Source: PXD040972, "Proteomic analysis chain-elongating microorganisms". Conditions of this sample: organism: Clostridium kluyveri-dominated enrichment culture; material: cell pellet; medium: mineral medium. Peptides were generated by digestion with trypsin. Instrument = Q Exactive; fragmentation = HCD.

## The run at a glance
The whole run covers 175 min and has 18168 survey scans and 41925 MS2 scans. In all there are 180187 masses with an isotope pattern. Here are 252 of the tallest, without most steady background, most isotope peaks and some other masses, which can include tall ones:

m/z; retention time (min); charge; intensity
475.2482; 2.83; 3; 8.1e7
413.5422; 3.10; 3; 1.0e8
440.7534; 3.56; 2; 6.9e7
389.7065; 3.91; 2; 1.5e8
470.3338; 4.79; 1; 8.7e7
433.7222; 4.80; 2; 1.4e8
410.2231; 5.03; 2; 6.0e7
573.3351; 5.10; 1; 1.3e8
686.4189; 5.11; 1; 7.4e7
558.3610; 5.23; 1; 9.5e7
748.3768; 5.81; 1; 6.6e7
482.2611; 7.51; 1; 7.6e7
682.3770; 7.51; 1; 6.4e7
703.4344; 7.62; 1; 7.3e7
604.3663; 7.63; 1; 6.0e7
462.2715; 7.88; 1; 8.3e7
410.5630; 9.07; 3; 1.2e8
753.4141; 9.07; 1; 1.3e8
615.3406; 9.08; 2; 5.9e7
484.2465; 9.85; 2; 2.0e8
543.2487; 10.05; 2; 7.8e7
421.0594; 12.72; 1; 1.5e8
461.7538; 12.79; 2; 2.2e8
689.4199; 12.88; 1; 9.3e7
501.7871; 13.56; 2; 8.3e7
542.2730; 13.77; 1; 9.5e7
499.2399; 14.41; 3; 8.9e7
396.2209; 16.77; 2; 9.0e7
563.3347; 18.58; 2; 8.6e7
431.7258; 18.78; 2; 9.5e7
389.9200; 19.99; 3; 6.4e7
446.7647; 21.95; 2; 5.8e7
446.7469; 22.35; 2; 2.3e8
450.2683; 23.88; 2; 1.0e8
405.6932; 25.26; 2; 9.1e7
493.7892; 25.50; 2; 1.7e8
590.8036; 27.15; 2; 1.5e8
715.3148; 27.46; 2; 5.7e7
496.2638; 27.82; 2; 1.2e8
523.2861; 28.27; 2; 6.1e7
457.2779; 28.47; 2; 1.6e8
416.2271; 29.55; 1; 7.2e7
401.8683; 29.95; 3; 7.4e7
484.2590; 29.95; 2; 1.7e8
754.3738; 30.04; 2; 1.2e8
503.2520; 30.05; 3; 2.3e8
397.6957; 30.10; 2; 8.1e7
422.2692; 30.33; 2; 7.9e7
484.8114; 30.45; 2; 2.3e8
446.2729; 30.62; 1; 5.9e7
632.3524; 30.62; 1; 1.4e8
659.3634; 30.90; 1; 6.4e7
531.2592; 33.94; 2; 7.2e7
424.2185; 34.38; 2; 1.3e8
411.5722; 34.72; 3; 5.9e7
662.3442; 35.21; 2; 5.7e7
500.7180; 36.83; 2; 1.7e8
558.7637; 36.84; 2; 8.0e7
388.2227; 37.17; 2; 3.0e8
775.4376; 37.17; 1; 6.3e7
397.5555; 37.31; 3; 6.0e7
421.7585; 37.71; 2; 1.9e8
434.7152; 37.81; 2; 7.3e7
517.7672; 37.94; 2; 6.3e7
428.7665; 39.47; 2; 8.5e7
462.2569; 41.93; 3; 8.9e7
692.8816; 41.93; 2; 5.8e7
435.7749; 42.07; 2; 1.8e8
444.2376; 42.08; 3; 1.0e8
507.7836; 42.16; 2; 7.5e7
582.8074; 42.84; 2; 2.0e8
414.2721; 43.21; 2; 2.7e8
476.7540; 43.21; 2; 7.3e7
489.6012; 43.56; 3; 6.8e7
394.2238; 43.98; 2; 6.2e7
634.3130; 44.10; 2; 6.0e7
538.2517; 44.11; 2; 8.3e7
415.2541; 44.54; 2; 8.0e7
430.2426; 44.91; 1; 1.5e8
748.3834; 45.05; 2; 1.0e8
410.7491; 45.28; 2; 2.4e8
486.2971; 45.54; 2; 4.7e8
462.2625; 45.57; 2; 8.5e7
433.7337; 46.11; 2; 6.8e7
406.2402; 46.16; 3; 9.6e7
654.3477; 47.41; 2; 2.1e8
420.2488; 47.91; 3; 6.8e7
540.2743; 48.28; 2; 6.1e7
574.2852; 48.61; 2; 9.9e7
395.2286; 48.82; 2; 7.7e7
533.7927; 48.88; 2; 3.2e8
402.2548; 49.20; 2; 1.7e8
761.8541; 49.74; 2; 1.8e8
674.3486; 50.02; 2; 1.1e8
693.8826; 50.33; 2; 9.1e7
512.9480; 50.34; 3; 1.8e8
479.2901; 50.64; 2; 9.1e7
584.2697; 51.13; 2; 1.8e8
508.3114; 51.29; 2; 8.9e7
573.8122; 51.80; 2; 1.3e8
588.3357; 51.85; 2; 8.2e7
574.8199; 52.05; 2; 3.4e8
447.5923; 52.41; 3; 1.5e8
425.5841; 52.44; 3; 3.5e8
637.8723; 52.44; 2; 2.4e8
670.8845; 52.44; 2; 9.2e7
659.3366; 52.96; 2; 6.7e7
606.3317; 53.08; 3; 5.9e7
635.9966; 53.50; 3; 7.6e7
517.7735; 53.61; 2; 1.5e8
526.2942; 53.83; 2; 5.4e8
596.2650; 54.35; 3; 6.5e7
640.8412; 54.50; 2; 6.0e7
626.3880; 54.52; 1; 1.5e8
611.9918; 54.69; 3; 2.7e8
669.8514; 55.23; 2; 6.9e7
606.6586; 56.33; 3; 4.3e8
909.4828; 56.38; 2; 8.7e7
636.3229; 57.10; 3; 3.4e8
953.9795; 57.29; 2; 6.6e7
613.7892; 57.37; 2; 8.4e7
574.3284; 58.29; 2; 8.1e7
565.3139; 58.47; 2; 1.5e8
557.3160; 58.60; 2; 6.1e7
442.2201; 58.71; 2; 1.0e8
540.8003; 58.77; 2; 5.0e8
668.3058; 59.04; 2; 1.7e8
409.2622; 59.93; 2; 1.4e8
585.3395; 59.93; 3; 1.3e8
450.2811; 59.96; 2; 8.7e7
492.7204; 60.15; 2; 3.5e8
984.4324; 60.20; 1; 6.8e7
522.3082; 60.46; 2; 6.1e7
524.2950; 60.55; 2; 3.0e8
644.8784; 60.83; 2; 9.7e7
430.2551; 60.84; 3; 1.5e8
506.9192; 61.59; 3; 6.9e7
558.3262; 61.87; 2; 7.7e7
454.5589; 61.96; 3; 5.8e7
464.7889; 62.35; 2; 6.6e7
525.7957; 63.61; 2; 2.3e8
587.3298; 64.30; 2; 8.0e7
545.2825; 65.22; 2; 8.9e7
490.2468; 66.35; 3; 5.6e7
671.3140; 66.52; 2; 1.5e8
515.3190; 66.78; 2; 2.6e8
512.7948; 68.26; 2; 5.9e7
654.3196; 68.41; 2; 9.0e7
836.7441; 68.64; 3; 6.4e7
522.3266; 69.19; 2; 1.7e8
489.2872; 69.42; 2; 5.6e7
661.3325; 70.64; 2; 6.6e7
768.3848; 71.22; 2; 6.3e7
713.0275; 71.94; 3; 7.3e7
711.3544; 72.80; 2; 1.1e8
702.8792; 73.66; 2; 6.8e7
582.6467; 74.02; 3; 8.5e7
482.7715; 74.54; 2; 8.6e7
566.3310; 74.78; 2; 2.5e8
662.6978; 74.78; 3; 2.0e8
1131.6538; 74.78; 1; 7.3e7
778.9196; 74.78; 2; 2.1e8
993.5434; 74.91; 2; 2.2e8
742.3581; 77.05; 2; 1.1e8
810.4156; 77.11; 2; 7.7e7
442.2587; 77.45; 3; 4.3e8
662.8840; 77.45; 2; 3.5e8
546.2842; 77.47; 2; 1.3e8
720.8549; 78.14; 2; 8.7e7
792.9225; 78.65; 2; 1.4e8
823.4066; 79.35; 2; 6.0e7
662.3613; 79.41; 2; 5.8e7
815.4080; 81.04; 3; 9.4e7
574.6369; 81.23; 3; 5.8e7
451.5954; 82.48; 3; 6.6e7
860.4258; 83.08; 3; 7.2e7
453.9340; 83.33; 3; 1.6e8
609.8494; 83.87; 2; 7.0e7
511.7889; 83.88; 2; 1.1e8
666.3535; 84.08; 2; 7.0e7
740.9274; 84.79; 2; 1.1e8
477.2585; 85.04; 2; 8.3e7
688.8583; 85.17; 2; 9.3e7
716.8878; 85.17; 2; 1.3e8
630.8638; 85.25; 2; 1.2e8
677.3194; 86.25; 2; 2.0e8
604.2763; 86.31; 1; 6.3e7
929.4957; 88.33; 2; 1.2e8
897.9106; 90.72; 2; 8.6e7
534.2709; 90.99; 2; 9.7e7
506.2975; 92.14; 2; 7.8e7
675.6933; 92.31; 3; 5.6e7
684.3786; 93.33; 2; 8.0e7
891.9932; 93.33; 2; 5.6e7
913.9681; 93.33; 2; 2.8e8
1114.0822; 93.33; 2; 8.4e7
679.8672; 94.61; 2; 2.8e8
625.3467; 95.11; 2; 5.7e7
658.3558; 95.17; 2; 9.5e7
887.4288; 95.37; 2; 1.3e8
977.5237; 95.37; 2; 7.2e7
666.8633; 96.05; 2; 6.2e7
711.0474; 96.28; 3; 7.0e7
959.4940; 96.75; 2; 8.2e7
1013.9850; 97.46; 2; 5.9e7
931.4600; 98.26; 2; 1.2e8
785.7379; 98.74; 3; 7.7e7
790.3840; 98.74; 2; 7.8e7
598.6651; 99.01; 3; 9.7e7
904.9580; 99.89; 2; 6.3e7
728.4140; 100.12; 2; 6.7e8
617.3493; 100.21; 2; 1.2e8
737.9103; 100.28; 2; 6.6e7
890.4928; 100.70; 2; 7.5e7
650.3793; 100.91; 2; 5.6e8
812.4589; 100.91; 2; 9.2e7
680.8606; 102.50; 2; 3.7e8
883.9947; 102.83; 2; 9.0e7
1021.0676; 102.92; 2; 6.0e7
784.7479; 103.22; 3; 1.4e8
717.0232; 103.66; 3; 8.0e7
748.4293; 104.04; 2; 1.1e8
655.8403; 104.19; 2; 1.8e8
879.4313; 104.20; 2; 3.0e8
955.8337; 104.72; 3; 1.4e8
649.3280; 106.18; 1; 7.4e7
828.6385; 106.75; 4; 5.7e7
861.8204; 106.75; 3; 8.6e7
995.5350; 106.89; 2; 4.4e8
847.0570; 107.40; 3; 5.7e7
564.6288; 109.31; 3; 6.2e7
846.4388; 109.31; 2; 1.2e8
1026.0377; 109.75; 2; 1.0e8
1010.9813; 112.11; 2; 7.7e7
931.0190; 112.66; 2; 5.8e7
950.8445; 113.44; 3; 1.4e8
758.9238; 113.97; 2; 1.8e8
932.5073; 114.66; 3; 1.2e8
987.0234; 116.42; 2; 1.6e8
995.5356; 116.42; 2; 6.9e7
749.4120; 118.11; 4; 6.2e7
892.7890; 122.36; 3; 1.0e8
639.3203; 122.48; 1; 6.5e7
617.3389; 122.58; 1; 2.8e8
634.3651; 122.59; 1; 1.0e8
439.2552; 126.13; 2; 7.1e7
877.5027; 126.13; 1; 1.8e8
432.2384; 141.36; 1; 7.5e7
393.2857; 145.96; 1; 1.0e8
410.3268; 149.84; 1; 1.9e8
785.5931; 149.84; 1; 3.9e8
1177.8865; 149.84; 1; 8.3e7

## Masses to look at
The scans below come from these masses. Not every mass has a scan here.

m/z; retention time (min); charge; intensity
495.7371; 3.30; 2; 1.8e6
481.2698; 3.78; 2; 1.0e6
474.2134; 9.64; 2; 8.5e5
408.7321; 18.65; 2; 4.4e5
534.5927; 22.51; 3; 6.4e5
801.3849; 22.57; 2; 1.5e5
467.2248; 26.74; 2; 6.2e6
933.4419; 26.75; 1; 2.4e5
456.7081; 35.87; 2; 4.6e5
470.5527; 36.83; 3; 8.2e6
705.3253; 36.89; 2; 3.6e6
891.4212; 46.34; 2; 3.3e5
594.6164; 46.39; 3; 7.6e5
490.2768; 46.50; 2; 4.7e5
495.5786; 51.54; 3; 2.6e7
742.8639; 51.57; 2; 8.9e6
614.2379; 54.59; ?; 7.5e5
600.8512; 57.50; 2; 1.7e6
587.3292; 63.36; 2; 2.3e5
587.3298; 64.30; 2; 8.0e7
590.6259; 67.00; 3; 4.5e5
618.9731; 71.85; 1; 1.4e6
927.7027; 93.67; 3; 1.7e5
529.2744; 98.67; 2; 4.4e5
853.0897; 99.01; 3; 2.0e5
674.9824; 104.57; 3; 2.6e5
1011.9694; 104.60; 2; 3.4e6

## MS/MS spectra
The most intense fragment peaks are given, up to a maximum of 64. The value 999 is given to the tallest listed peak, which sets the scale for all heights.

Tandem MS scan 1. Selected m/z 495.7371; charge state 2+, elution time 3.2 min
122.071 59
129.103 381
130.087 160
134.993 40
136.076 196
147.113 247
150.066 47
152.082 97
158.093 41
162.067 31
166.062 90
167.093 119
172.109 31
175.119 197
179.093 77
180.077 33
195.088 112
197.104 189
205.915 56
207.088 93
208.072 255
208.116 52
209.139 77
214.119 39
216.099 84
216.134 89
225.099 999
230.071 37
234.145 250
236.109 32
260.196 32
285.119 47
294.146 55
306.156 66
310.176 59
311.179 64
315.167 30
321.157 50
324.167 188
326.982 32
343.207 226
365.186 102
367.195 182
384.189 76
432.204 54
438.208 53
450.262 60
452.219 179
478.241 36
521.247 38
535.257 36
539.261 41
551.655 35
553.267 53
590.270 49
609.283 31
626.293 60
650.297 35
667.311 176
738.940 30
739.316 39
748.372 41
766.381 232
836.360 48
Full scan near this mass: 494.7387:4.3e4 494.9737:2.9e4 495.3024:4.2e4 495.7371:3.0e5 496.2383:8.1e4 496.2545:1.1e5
Assignments:
147.113 y1 +K
234.145 y2 +S
365.186 y3 +M
452.219 y4 +S
553.267 y5 +T
667.311 y6 +N
766.381 y7 +V
225.099 b2 +SH
324.167 b3 +V
438.208 b4 +N
539.261 b5 +T
626.293 b6 +S
129.103 y1-H2O
130.087 y1-NH3
216.134 y2-H2O
535.257 y5-H2O
748.372 y7-H2O
207.088 b2-H2O
306.156 b3-H2O
521.247 b5-H2O
739.316 b7-H2O
197.104 a2
214.119 int. VN
216.099 int. NT
315.167 int. VNT
Peptide: SHVNTSMSK
ID confidence: firm, 99%

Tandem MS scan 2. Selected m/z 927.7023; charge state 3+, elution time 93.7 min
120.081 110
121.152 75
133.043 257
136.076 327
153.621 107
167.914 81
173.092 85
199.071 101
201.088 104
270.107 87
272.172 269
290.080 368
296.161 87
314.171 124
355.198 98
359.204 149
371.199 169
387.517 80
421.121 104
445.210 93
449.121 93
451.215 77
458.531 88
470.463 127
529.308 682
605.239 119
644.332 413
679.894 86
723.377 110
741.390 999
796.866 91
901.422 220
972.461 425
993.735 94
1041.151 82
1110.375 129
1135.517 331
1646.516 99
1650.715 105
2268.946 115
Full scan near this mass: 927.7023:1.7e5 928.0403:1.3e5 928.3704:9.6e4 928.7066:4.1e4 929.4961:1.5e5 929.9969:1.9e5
Assignments:
272.172 y2 +PR
359.204 y3 +S
529.308 y5 +GL
644.332 y6 +N(deam)
741.390 y7 +P
371.199 y7++
901.422 y8 +C(cam)
451.215 y8++
972.461 y9 +A
1135.517 y10 +Y
201.088 b2 +EA
314.171 b3 +I
445.210 b4 +M
605.239 b5 +C(cam)
1110.375 b9
723.377 y7-H2O
296.161 b3-H2O
173.092 a2
270.107 int. PN(deam)G
290.080 int. C(cam)E
355.198 int. GLSP
133.043 immonium C(cam)
136.076 immonium Y
Peptide: EAIMC(cam)C(cam)QC(cam)GVC(cam)EM(ox)YAC(cam)PN(deam)GLSPR at M+1
ID confidence: good, 90%

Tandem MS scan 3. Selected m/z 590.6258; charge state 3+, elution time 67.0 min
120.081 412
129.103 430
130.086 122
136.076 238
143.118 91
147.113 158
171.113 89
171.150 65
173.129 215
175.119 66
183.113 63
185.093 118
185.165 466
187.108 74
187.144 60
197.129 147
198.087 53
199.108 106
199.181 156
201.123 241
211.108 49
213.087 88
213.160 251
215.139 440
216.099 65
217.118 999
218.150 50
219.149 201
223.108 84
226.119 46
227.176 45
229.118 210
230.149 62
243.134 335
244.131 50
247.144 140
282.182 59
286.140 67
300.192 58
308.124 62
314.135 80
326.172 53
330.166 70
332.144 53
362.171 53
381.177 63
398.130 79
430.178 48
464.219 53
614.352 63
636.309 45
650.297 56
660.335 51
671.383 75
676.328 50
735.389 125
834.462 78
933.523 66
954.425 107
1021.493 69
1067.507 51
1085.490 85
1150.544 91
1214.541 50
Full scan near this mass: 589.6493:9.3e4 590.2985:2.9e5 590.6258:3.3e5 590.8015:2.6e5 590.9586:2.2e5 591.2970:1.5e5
Assignments:
147.113 y1 +K
381.177 y3 +SM(ox)
1085.490 y9
1214.541 y10 +E
243.134 b2 +LE
129.103 y1-H2O
130.086 y1-NH3
230.149 y2-CH4SO
1021.493 y9-CH4SO
1150.544 y10-CH4SO
215.139 a2
120.081 immonium F
Peptide: LEITVEADKFNESM(ox)K
ID confidence: good, 90%

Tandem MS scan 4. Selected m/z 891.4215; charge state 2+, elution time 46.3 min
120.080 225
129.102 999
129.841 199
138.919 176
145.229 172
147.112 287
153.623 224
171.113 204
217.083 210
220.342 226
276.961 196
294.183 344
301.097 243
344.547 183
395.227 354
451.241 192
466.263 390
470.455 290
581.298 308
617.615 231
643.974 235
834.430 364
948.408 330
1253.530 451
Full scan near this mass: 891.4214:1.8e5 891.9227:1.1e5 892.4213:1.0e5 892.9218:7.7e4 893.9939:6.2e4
Assignments:
147.112 y1 +K
294.183 y2 +F
395.227 y3 +T
466.263 y4 +A
581.298 y5 +D
834.430 y8 +GPV
1253.530 y12
948.408 b9
129.102 y1-H2O
217.083 int. SE
120.080 immonium F
Peptide: KLSEASC(cam)GDGPVDATFK
ID confidence: good, 90%

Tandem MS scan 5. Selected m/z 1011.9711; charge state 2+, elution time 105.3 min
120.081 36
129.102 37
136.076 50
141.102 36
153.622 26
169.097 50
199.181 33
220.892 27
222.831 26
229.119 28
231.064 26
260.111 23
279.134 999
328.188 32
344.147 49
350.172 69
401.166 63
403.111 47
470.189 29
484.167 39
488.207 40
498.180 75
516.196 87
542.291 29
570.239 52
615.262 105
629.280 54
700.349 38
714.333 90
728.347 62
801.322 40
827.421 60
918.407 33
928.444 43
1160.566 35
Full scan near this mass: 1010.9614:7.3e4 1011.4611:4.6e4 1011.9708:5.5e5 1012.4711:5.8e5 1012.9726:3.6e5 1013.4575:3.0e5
Assignments:
279.134 y2 +PY
350.172 y3 +A
401.166 b4
516.196 b5 +D
629.280 b6 +I
728.347 b7 +V
827.421 b8 +V
498.180 b5-H2O
700.349 a7
141.102 int. AP-CO
169.097 int. AP
229.119 int. DI
231.064 int. DD
328.188 int. DIV
344.147 int. DDI
403.111 int. GDDD
136.076 immonium Y
Peptide: IGDDDIVVVGGTENMSAAPY
ID confidence: good, 90%

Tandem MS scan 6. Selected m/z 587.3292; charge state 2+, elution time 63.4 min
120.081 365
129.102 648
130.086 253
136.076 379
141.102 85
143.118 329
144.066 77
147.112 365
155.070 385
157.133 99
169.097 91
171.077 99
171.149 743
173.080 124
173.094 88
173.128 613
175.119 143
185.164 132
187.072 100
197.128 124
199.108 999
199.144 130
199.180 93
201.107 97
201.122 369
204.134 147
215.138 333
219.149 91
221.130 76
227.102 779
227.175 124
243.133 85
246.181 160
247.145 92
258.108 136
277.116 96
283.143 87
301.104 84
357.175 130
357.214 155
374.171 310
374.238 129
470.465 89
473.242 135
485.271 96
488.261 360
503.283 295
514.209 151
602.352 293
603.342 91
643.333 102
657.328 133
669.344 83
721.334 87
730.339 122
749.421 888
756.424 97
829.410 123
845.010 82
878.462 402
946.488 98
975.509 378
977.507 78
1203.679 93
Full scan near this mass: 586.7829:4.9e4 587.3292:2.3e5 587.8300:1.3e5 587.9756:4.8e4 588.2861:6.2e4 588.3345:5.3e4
Assignments:
147.112 y1 +K
246.181 y2 +V
374.238 y3 +Q
503.283 y4 +E
602.352 y5 +V
749.421 y6 +F
878.462 y7 +E
975.509 y8 +P
488.261 y8++
199.144 b2 +VV
129.102 y1-H2O
130.086 y1-NH3
357.214 y3-NH3
485.271 y4-H2O
171.149 a2
357.175 int. VEQ
374.171 int. PEF
473.242 int. VPEF
730.339 int. PEFVEQ
120.081 immonium F
Peptide: VVPEFVEQVK
ID confidence: firm, 99%

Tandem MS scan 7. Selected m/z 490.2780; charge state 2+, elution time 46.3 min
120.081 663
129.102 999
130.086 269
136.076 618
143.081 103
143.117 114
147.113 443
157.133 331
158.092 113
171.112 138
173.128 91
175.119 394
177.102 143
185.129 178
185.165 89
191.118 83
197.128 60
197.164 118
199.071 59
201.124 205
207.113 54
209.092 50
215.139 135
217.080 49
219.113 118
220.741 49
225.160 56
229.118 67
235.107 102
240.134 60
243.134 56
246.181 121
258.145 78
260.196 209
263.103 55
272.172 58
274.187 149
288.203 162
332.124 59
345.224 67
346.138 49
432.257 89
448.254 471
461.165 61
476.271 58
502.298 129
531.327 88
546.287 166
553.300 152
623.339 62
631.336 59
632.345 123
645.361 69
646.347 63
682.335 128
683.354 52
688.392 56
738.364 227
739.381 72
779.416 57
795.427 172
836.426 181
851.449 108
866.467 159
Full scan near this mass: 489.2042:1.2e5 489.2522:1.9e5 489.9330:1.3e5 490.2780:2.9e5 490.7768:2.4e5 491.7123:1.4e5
Assignments:
147.113 y1 +K
260.196 y2 +L
476.271 y4 +SE
623.339 y5 +F
738.364 y6 +D
851.449 y7 +I
129.102 y1-H2O
130.086 y1-NH3
225.160 b2-NH3
120.081 immonium F
Peptide: KIDFSELK
ID confidence: firm, 99%

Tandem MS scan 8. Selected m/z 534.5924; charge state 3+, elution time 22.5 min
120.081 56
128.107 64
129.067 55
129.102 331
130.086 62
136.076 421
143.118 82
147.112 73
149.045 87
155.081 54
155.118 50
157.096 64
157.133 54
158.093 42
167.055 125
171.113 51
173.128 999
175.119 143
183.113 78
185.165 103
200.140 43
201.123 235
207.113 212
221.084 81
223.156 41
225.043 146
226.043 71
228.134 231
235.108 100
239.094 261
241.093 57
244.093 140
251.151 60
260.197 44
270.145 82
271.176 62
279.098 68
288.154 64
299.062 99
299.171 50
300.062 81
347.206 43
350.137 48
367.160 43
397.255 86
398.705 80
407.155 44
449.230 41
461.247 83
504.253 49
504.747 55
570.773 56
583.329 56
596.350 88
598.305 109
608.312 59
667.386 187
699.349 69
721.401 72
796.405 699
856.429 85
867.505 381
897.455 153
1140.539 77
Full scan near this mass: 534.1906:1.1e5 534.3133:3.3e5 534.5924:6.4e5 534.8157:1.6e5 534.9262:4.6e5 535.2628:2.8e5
Assignments:
175.119 y1 +R
347.206 y3 +AT
461.247 y4 +N
598.305 y5 +H
699.349 y6 +T
796.405 y7 +P
398.705 y7++
897.455 y8 +T
449.230 y8++
1140.539 y10 +DQ
570.773 y10++
129.067 b2 +AG
228.134 b3 +V
299.171 b4 +A
158.093 y1-NH3
504.253 y9-H2O++
504.747 y9-NH3++
200.140 a3
271.176 a4
350.137 int. AYD
407.155 int. YDQ
136.076 immonium Y
Peptide: AGVAYDQTPTHNATR
ID confidence: firm, 99%

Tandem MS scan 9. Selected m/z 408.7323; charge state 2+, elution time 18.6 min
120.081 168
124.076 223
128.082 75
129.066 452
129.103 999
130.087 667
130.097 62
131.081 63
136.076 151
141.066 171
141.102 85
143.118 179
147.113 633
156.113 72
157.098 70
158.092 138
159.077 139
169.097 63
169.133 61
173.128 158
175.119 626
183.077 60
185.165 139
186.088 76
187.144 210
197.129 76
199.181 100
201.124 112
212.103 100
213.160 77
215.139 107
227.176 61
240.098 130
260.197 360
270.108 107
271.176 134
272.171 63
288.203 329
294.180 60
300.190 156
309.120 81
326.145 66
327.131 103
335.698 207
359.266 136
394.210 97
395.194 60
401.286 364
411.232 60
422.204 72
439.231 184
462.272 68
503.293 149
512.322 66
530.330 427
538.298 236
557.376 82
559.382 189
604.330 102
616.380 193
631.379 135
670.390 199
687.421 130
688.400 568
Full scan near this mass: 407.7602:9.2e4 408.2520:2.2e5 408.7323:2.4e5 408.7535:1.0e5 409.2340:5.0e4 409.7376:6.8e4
Assignments:
175.119 y1 +R
288.203 y2 +I
401.286 y3 +I
530.330 y4 +E
631.379 y5 +T
688.400 y6 +G
129.066 b2 +GA
186.088 b3 +G
271.176 y2-NH3
512.322 y4-H2O
670.390 y6-H2O
335.698 y6-H2O++
158.092 a3
Peptide: GAGTEIIR
ID confidence: firm, 99%

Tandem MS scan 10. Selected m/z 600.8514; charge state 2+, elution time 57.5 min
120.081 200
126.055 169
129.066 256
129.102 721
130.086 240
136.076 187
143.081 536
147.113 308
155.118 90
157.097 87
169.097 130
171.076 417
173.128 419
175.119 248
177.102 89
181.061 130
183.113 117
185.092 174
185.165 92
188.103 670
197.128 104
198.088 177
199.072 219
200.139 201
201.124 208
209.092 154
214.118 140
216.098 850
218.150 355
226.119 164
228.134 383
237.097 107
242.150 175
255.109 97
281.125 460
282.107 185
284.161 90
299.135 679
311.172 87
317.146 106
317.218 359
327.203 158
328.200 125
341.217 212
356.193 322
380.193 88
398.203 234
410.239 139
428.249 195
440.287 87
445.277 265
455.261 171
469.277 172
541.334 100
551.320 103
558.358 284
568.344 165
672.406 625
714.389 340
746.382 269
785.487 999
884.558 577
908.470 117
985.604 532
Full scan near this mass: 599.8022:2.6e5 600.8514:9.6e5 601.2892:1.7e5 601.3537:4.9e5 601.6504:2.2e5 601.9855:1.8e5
Assignments:
147.113 y1 +K
218.150 y2 +A
317.218 y3 +V
445.277 y4 +Q
558.358 y5 +L
672.406 y6 +N
785.487 y7 +L
884.558 y8 +V
985.604 y9 +T
216.098 b2 +NT
317.146 b3 +T
129.102 y1-H2O
130.086 y1-NH3
200.139 y2-H2O
201.124 y2-NH3
428.249 y4-NH3
541.334 y5-NH3
198.088 b2-H2O
199.072 b2-NH3
299.135 b3-H2O
398.203 b4-H2O
188.103 a2
228.134 int. LN
242.150 int. LQ
327.203 int. VLN
341.217 int. LNL
356.193 int. NLQ
440.287 int. VLNL
455.261 int. NLQV
469.277 int. LNLQ
Peptide: NTTVLNLQVAK
ID confidence: firm, 99%

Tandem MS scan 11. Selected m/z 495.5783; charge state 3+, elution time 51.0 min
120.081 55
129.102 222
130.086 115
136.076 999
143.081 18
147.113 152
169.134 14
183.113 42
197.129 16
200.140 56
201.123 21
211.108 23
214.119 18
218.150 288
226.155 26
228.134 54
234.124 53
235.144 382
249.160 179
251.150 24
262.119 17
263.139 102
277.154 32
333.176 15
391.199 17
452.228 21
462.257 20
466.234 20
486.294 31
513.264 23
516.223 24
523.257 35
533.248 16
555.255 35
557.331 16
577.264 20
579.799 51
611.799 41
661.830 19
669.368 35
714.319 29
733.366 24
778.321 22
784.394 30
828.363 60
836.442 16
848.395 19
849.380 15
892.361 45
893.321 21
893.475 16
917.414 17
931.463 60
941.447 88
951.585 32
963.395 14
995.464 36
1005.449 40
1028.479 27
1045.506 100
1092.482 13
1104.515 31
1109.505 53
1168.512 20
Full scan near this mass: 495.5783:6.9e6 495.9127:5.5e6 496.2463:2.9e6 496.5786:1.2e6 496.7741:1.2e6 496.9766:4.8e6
Assignments:
147.113 y1 +K
218.150 y2 +A
333.176 y3 +D
577.264 y5 +PM(ox)
733.366 y6 +R
848.395 y7 +D
995.464 y8 +F
1109.505 y9 +N
555.255 y9++
611.799 y10++ +I
263.139 b2 +VY
129.102 y1-H2O
130.086 y1-NH3
200.140 y2-H2O
201.123 y2-NH3
513.264 y5-CH4SO
669.368 y6-CH4SO
784.394 y7-CH4SO
931.463 y8-CH4SO
1045.506 y9-CH4SO
1092.482 y9-NH3
523.257 y9-CH4SO++
579.799 y10-CH4SO++
235.144 a2
228.134 int. IN
234.124 int. NF-CO
249.160 int. YI-CO
262.119 int. NF
277.154 int. YI
391.199 int. YIN
516.223 int. DRPM(ox)
533.248 int. NFDR
120.081 immonium F
136.076 immonium Y
Peptide: VYINFDRPM(ox)DAK
ID confidence: firm, 99%

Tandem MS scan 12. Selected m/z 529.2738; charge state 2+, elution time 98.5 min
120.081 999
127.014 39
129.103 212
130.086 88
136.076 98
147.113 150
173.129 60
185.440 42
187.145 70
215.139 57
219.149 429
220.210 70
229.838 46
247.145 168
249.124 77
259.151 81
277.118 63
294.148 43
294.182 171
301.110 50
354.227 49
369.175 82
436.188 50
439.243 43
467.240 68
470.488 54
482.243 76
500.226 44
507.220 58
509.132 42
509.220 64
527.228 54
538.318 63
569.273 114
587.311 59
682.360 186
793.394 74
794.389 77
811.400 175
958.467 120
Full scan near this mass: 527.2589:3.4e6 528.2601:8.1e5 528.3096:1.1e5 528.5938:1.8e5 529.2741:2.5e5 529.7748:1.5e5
Assignments:
147.113 y1 +K
294.182 y2 +F
482.243 y4 +GM
569.273 y5 +S
682.360 y6 +L
811.400 y7 +E
958.467 y8 +F
247.145 b2 +VF
129.103 y1-H2O
130.086 y1-NH3
793.394 y7-H2O
219.149 a2
249.124 int. FE-CO
277.118 int. FE
120.081 immonium F
Peptide: VFELSGMFK
ID confidence: firm, 99%

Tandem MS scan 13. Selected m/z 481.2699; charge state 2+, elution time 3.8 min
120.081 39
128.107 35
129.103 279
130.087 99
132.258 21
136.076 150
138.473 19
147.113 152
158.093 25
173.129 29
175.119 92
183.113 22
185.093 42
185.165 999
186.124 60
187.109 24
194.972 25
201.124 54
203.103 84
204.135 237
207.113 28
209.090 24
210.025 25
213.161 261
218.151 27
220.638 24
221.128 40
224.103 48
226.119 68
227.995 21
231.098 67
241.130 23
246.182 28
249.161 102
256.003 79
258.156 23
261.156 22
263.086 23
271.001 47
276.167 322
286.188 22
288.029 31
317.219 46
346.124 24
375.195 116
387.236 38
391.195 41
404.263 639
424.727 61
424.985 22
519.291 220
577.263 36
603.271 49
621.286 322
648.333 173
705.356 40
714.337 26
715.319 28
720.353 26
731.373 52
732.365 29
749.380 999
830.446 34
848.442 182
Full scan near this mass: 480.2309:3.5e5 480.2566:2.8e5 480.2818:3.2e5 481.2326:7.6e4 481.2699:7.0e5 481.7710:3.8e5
Assignments:
147.113 y1 +K
404.263 y3 +TR
519.291 y4 +D
648.333 y5 +E
749.380 y6 +T
375.195 y6++
424.727 y7++ +V
213.161 b2 +IV
129.103 y1-H2O
130.087 y1-NH3
286.188 y2-NH3
387.236 y3-NH3
731.373 y6-H2O
830.446 y7-H2O
185.165 a2
173.129 int. VT-CO
183.113 int. VT-H2O
201.124 int. VT
203.103 int. TE-CO
231.098 int. TE
258.156 int. TR
346.124 int. TED
Peptide: IVTEDTRK
ID confidence: firm, 99%

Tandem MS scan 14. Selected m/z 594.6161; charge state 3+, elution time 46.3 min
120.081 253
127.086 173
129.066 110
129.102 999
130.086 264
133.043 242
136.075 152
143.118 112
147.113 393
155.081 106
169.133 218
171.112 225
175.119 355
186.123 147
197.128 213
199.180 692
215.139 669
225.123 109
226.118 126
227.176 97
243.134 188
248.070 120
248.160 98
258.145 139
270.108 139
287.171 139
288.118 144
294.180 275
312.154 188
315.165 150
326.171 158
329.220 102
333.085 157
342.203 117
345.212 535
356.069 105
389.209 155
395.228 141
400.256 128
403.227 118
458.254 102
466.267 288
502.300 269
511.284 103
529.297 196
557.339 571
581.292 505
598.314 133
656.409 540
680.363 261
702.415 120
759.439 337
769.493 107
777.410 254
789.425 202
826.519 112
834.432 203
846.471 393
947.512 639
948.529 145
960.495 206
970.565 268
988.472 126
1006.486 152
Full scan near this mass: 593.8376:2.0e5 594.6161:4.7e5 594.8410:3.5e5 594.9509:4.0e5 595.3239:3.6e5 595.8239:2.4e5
Same neutral mass as scan 4, in a different charge state and at about the same time. Recurring here: scan 4's y1, y2, y3, y4, y5 and y8.
Assignments:
147.113 y1 +K
294.180 y2 +F
395.228 y3 +T
466.267 y4 +A
581.292 y5 +D
680.363 y6 +V
777.410 y7 +P
389.209 y7++
834.432 y8 +G
1006.486 y10 +GD
329.220 b3 +KLS
458.254 b4 +E
529.297 b5 +A
129.102 y1-H2O
130.086 y1-NH3
225.123 y4-NH3++
988.472 y10-H2O
511.284 b5-H2O
598.314 b6-H2O
270.108 int. DGP
288.118 int. SEA
312.154 int. PVD
333.085 int. C(cam)GD
120.081 immonium F
133.043 immonium C(cam)
Peptide: KLSEASC(cam)GDGPVDATFK
ID confidence: firm, 99%

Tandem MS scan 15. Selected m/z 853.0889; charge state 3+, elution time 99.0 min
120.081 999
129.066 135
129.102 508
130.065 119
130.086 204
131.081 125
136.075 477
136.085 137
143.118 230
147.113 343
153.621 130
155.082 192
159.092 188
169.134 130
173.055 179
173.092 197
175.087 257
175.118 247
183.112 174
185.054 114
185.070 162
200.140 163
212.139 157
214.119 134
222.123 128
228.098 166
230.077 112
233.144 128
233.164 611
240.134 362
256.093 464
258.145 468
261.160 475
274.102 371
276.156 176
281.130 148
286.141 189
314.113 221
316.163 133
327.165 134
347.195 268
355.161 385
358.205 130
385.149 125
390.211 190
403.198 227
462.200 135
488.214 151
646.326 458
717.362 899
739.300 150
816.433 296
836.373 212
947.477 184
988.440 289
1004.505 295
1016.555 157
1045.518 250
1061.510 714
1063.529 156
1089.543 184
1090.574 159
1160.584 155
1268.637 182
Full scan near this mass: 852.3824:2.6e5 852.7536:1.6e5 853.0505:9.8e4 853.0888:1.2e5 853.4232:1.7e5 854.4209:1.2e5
Assignments:
175.118 y1 +R
390.211 y4 +GGT
646.326 y7 +ANA
717.362 y8 +A
816.433 y9 +V
947.477 y10 +M
1004.505 y11 +G
1061.510 y12 +G
1160.584 y13 +V
261.160 b2 +LF
316.163 y3-NH3
222.123 y5-H2O++
233.164 a2
214.119 int. VGG
120.081 immonium F
Peptide: LFFPVHPGDEGAQVGGMVAANAGGTR at M+2
ID confidence: good, 90%

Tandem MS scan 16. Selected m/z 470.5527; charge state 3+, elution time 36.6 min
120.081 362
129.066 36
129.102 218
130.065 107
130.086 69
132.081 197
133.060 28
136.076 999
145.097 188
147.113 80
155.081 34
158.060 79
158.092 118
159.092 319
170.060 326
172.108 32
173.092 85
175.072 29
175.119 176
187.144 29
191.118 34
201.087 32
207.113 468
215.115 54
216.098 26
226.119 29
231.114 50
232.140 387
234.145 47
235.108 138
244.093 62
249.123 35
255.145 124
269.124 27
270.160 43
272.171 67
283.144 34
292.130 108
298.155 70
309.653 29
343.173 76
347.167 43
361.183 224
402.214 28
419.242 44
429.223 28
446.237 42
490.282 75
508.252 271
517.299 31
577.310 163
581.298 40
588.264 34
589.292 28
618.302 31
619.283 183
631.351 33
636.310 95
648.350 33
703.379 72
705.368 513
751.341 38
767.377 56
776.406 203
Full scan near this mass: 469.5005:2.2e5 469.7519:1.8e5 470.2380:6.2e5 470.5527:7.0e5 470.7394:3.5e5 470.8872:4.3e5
Assignments:
175.119 y1 +R
232.140 y2 +G
361.183 y3 +E
508.252 y4 +F
636.310 y5 +Q
751.341 y6 +D
158.092 b2++ +WK
429.223 b3 +N
215.115 b3++
343.173 y3-H2O
618.302 y5-H2O
619.283 y5-NH3
309.653 y5-H2O++
298.155 b2-NH3
120.081 immonium F
159.092 immonium W
Peptide: WKNETDQFEGR
ID confidence: firm, 99%

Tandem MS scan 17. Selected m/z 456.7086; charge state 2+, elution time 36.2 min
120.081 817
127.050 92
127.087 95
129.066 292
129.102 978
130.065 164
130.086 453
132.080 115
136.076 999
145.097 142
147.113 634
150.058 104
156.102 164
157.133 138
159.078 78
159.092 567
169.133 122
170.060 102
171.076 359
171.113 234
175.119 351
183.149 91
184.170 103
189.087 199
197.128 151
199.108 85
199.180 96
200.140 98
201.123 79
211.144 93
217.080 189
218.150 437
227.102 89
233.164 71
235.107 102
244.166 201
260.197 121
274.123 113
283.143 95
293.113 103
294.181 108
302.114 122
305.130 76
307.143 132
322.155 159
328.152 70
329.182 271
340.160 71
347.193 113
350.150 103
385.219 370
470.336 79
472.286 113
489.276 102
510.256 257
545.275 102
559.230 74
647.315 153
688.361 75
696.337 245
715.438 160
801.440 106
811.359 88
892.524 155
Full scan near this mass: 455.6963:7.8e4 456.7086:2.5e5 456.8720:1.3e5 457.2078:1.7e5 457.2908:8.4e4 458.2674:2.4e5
Assignments:
147.113 y1 +K
218.150 y2 +A
347.193 y3 +E
510.256 y4 +Y
696.337 y5 +W
811.359 y6 +D
217.080 b2 +TD
129.102 y1-H2O
130.086 y1-NH3
200.140 y2-H2O
201.123 y2-NH3
329.182 y3-H2O
340.160 y5-NH3++
189.087 a2
136.076 immonium Y
159.092 immonium W
Peptide: TDWYEAK
ID confidence: firm, 99%

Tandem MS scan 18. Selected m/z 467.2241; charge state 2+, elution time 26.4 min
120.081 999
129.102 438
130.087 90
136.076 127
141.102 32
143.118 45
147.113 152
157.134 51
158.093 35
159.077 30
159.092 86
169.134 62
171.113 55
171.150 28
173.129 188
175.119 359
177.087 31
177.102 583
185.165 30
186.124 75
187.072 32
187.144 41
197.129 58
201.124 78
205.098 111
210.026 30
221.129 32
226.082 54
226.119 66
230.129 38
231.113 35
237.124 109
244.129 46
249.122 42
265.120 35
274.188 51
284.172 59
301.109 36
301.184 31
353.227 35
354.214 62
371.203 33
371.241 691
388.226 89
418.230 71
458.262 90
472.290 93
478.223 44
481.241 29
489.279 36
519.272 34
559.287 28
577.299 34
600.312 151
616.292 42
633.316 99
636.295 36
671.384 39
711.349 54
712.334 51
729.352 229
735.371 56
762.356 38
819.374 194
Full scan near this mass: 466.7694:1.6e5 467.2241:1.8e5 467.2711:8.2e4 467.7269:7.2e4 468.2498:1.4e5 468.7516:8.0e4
Assignments:
175.119 y1 +R
274.188 y2 +V
371.241 y3 +P
600.312 y5 +ND
729.352 y6 +E
205.098 b2 +GF
158.093 y1-NH3
354.214 y3-NH3
711.349 y6-H2O
177.102 a2
169.134 int. PV-CO
197.129 int. PV
120.081 immonium F
Peptide: GFENDPVR
ID confidence: firm, 99%

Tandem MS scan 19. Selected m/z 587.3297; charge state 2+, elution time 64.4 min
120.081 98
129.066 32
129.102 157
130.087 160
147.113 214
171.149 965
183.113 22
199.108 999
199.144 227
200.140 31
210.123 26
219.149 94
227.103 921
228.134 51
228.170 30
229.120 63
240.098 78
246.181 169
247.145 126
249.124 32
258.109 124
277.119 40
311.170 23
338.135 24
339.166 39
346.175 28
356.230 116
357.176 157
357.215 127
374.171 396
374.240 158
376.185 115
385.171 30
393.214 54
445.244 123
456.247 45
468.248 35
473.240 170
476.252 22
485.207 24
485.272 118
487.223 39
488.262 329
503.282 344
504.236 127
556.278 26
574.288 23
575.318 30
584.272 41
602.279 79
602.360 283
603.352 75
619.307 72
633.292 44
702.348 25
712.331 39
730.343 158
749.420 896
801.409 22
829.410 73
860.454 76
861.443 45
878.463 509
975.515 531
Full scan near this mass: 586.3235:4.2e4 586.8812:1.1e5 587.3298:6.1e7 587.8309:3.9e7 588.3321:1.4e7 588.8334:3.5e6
The same precursor as scan 6. Shared peaks include that scan's y1, y2, y3, y4, y6, y7, y8 and y8++.
Assignments:
147.113 y1 +K
246.181 y2 +V
374.240 y3 +Q
503.282 y4 +E
749.420 y6 +FV
878.463 y7 +E
975.515 y8 +P
488.262 y8++
199.144 b2 +VV
129.102 y1-H2O
130.087 y1-NH3
228.170 y2-H2O
356.230 y3-H2O
357.215 y3-NH3
485.272 y4-H2O
860.454 y7-H2O
861.443 y7-NH3
171.149 a2
199.108 int. PE-CO
200.140 int. QV-CO
219.149 int. FV-CO
227.103 int. PE
228.134 int. QV
229.120 int. VE
240.098 int. EQ-H2O
247.145 int. FV
249.124 int. EF-CO
258.109 int. EQ
277.119 int. EF
339.166 int. VEQ-H2O
357.176 int. VEQ
374.171 int. PEF
376.185 int. EFV
456.247 int. VEQV
473.240 int. VPEF
602.279 int. PEFVE
730.343 int. PEFVEQ
120.081 immonium F
Peptide: VVPEFVEQVK
ID confidence: firm, 99%

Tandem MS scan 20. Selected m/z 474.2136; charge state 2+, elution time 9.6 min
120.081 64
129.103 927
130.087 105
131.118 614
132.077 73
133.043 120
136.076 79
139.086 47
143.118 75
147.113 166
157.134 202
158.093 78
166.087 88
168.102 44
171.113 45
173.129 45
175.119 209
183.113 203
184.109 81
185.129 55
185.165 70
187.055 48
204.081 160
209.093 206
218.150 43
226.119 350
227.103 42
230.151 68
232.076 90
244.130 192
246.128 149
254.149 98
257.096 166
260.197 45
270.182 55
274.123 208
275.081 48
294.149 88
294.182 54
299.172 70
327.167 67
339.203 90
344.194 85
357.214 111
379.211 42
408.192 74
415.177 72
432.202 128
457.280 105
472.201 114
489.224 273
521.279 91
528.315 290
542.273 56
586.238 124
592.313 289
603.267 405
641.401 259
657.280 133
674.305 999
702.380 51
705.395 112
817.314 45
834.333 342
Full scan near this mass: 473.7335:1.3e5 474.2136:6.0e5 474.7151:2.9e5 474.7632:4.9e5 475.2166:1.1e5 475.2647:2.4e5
Assignments:
175.119 y1 +R
432.202 y3 +PC(cam)
489.224 y4 +G
603.267 y5 +N
674.305 y6 +A
834.333 y7 +C(cam)
274.123 b2 +LC(cam)
158.093 y1-NH3
415.177 y3-NH3
472.201 y4-NH3
586.238 y5-NH3
657.280 y6-NH3
817.314 y7-NH3
246.128 a2
133.043 immonium C(cam)
Peptide: LC(cam)ANGPC(cam)R
ID confidence: firm, 99%

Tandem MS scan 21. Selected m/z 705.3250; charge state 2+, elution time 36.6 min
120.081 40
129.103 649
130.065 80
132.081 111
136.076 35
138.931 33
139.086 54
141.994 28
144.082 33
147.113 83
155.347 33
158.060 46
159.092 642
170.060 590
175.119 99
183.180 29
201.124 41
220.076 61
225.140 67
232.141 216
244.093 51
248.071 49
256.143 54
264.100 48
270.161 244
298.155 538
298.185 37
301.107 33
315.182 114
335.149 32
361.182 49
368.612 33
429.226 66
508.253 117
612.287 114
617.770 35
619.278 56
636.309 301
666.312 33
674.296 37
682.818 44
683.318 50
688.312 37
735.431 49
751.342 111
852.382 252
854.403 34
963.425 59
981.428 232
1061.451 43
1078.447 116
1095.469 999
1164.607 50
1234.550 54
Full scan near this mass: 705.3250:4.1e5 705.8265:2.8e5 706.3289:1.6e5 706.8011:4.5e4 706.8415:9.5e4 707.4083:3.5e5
Same neutral mass as scan 16, in a different charge state and at about the same time. Recurring here: scan 16's b3, y1, y2, y3, y4, y5 and y6.
Assignments:
175.119 y1 +R
232.141 y2 +G
361.182 y3 +E
508.253 y4 +F
636.309 y5 +Q
751.342 y6 +D
852.382 y7 +T
981.428 y8 +E
1095.469 y9 +N
612.287 y10++ +K
315.182 b2 +WK
429.226 b3 +N
619.278 y5-NH3
963.425 y8-H2O
1078.447 y9-NH3
298.155 b2-NH3
244.093 int. NE
120.081 immonium F
159.092 immonium W
Peptide: WKNETDQFEGR
ID confidence: firm, 99%

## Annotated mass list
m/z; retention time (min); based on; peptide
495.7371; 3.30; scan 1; SHVNTSMSK
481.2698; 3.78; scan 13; IVTEDTRK
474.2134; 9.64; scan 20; LC(cam)ANGPC(cam)R
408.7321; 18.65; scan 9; GAGTEIIR
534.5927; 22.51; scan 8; AGVAYDQTPTHNATR
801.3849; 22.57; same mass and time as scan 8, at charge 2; AGVAYDQTPTHNATR
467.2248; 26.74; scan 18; GFENDPVR
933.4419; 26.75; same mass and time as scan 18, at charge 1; GFENDPVR
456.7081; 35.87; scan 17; TDWYEAK
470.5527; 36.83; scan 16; WKNETDQFEGR
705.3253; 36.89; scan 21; WKNETDQFEGR
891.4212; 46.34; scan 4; KLSEASC(cam)GDGPVDATFK
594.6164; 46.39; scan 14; KLSEASC(cam)GDGPVDATFK
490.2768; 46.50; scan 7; KIDFSELK
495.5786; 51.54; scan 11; VYINFDRPM(ox)DAK
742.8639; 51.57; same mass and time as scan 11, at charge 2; VYINFDRPM(ox)DAK
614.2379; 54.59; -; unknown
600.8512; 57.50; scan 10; NTTVLNLQVAK
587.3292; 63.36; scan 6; VVPEFVEQVK
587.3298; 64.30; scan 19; VVPEFVEQVK
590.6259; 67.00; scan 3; LEITVEADKFNESM(ox)K
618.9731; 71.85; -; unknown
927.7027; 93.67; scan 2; EAIMC(cam)C(cam)QC(cam)GVC(cam)EM(ox)YAC(cam)PN(deam)GLSPR at M+1
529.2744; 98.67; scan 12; VFELSGMFK
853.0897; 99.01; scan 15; LFFPVHPGDEGAQVGGMVAANAGGTR at M+2
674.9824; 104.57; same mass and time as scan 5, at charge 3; IGDDDIVVVGGTENMSAAPY
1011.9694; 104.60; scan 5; IGDDDIVVVGGTENMSAAPY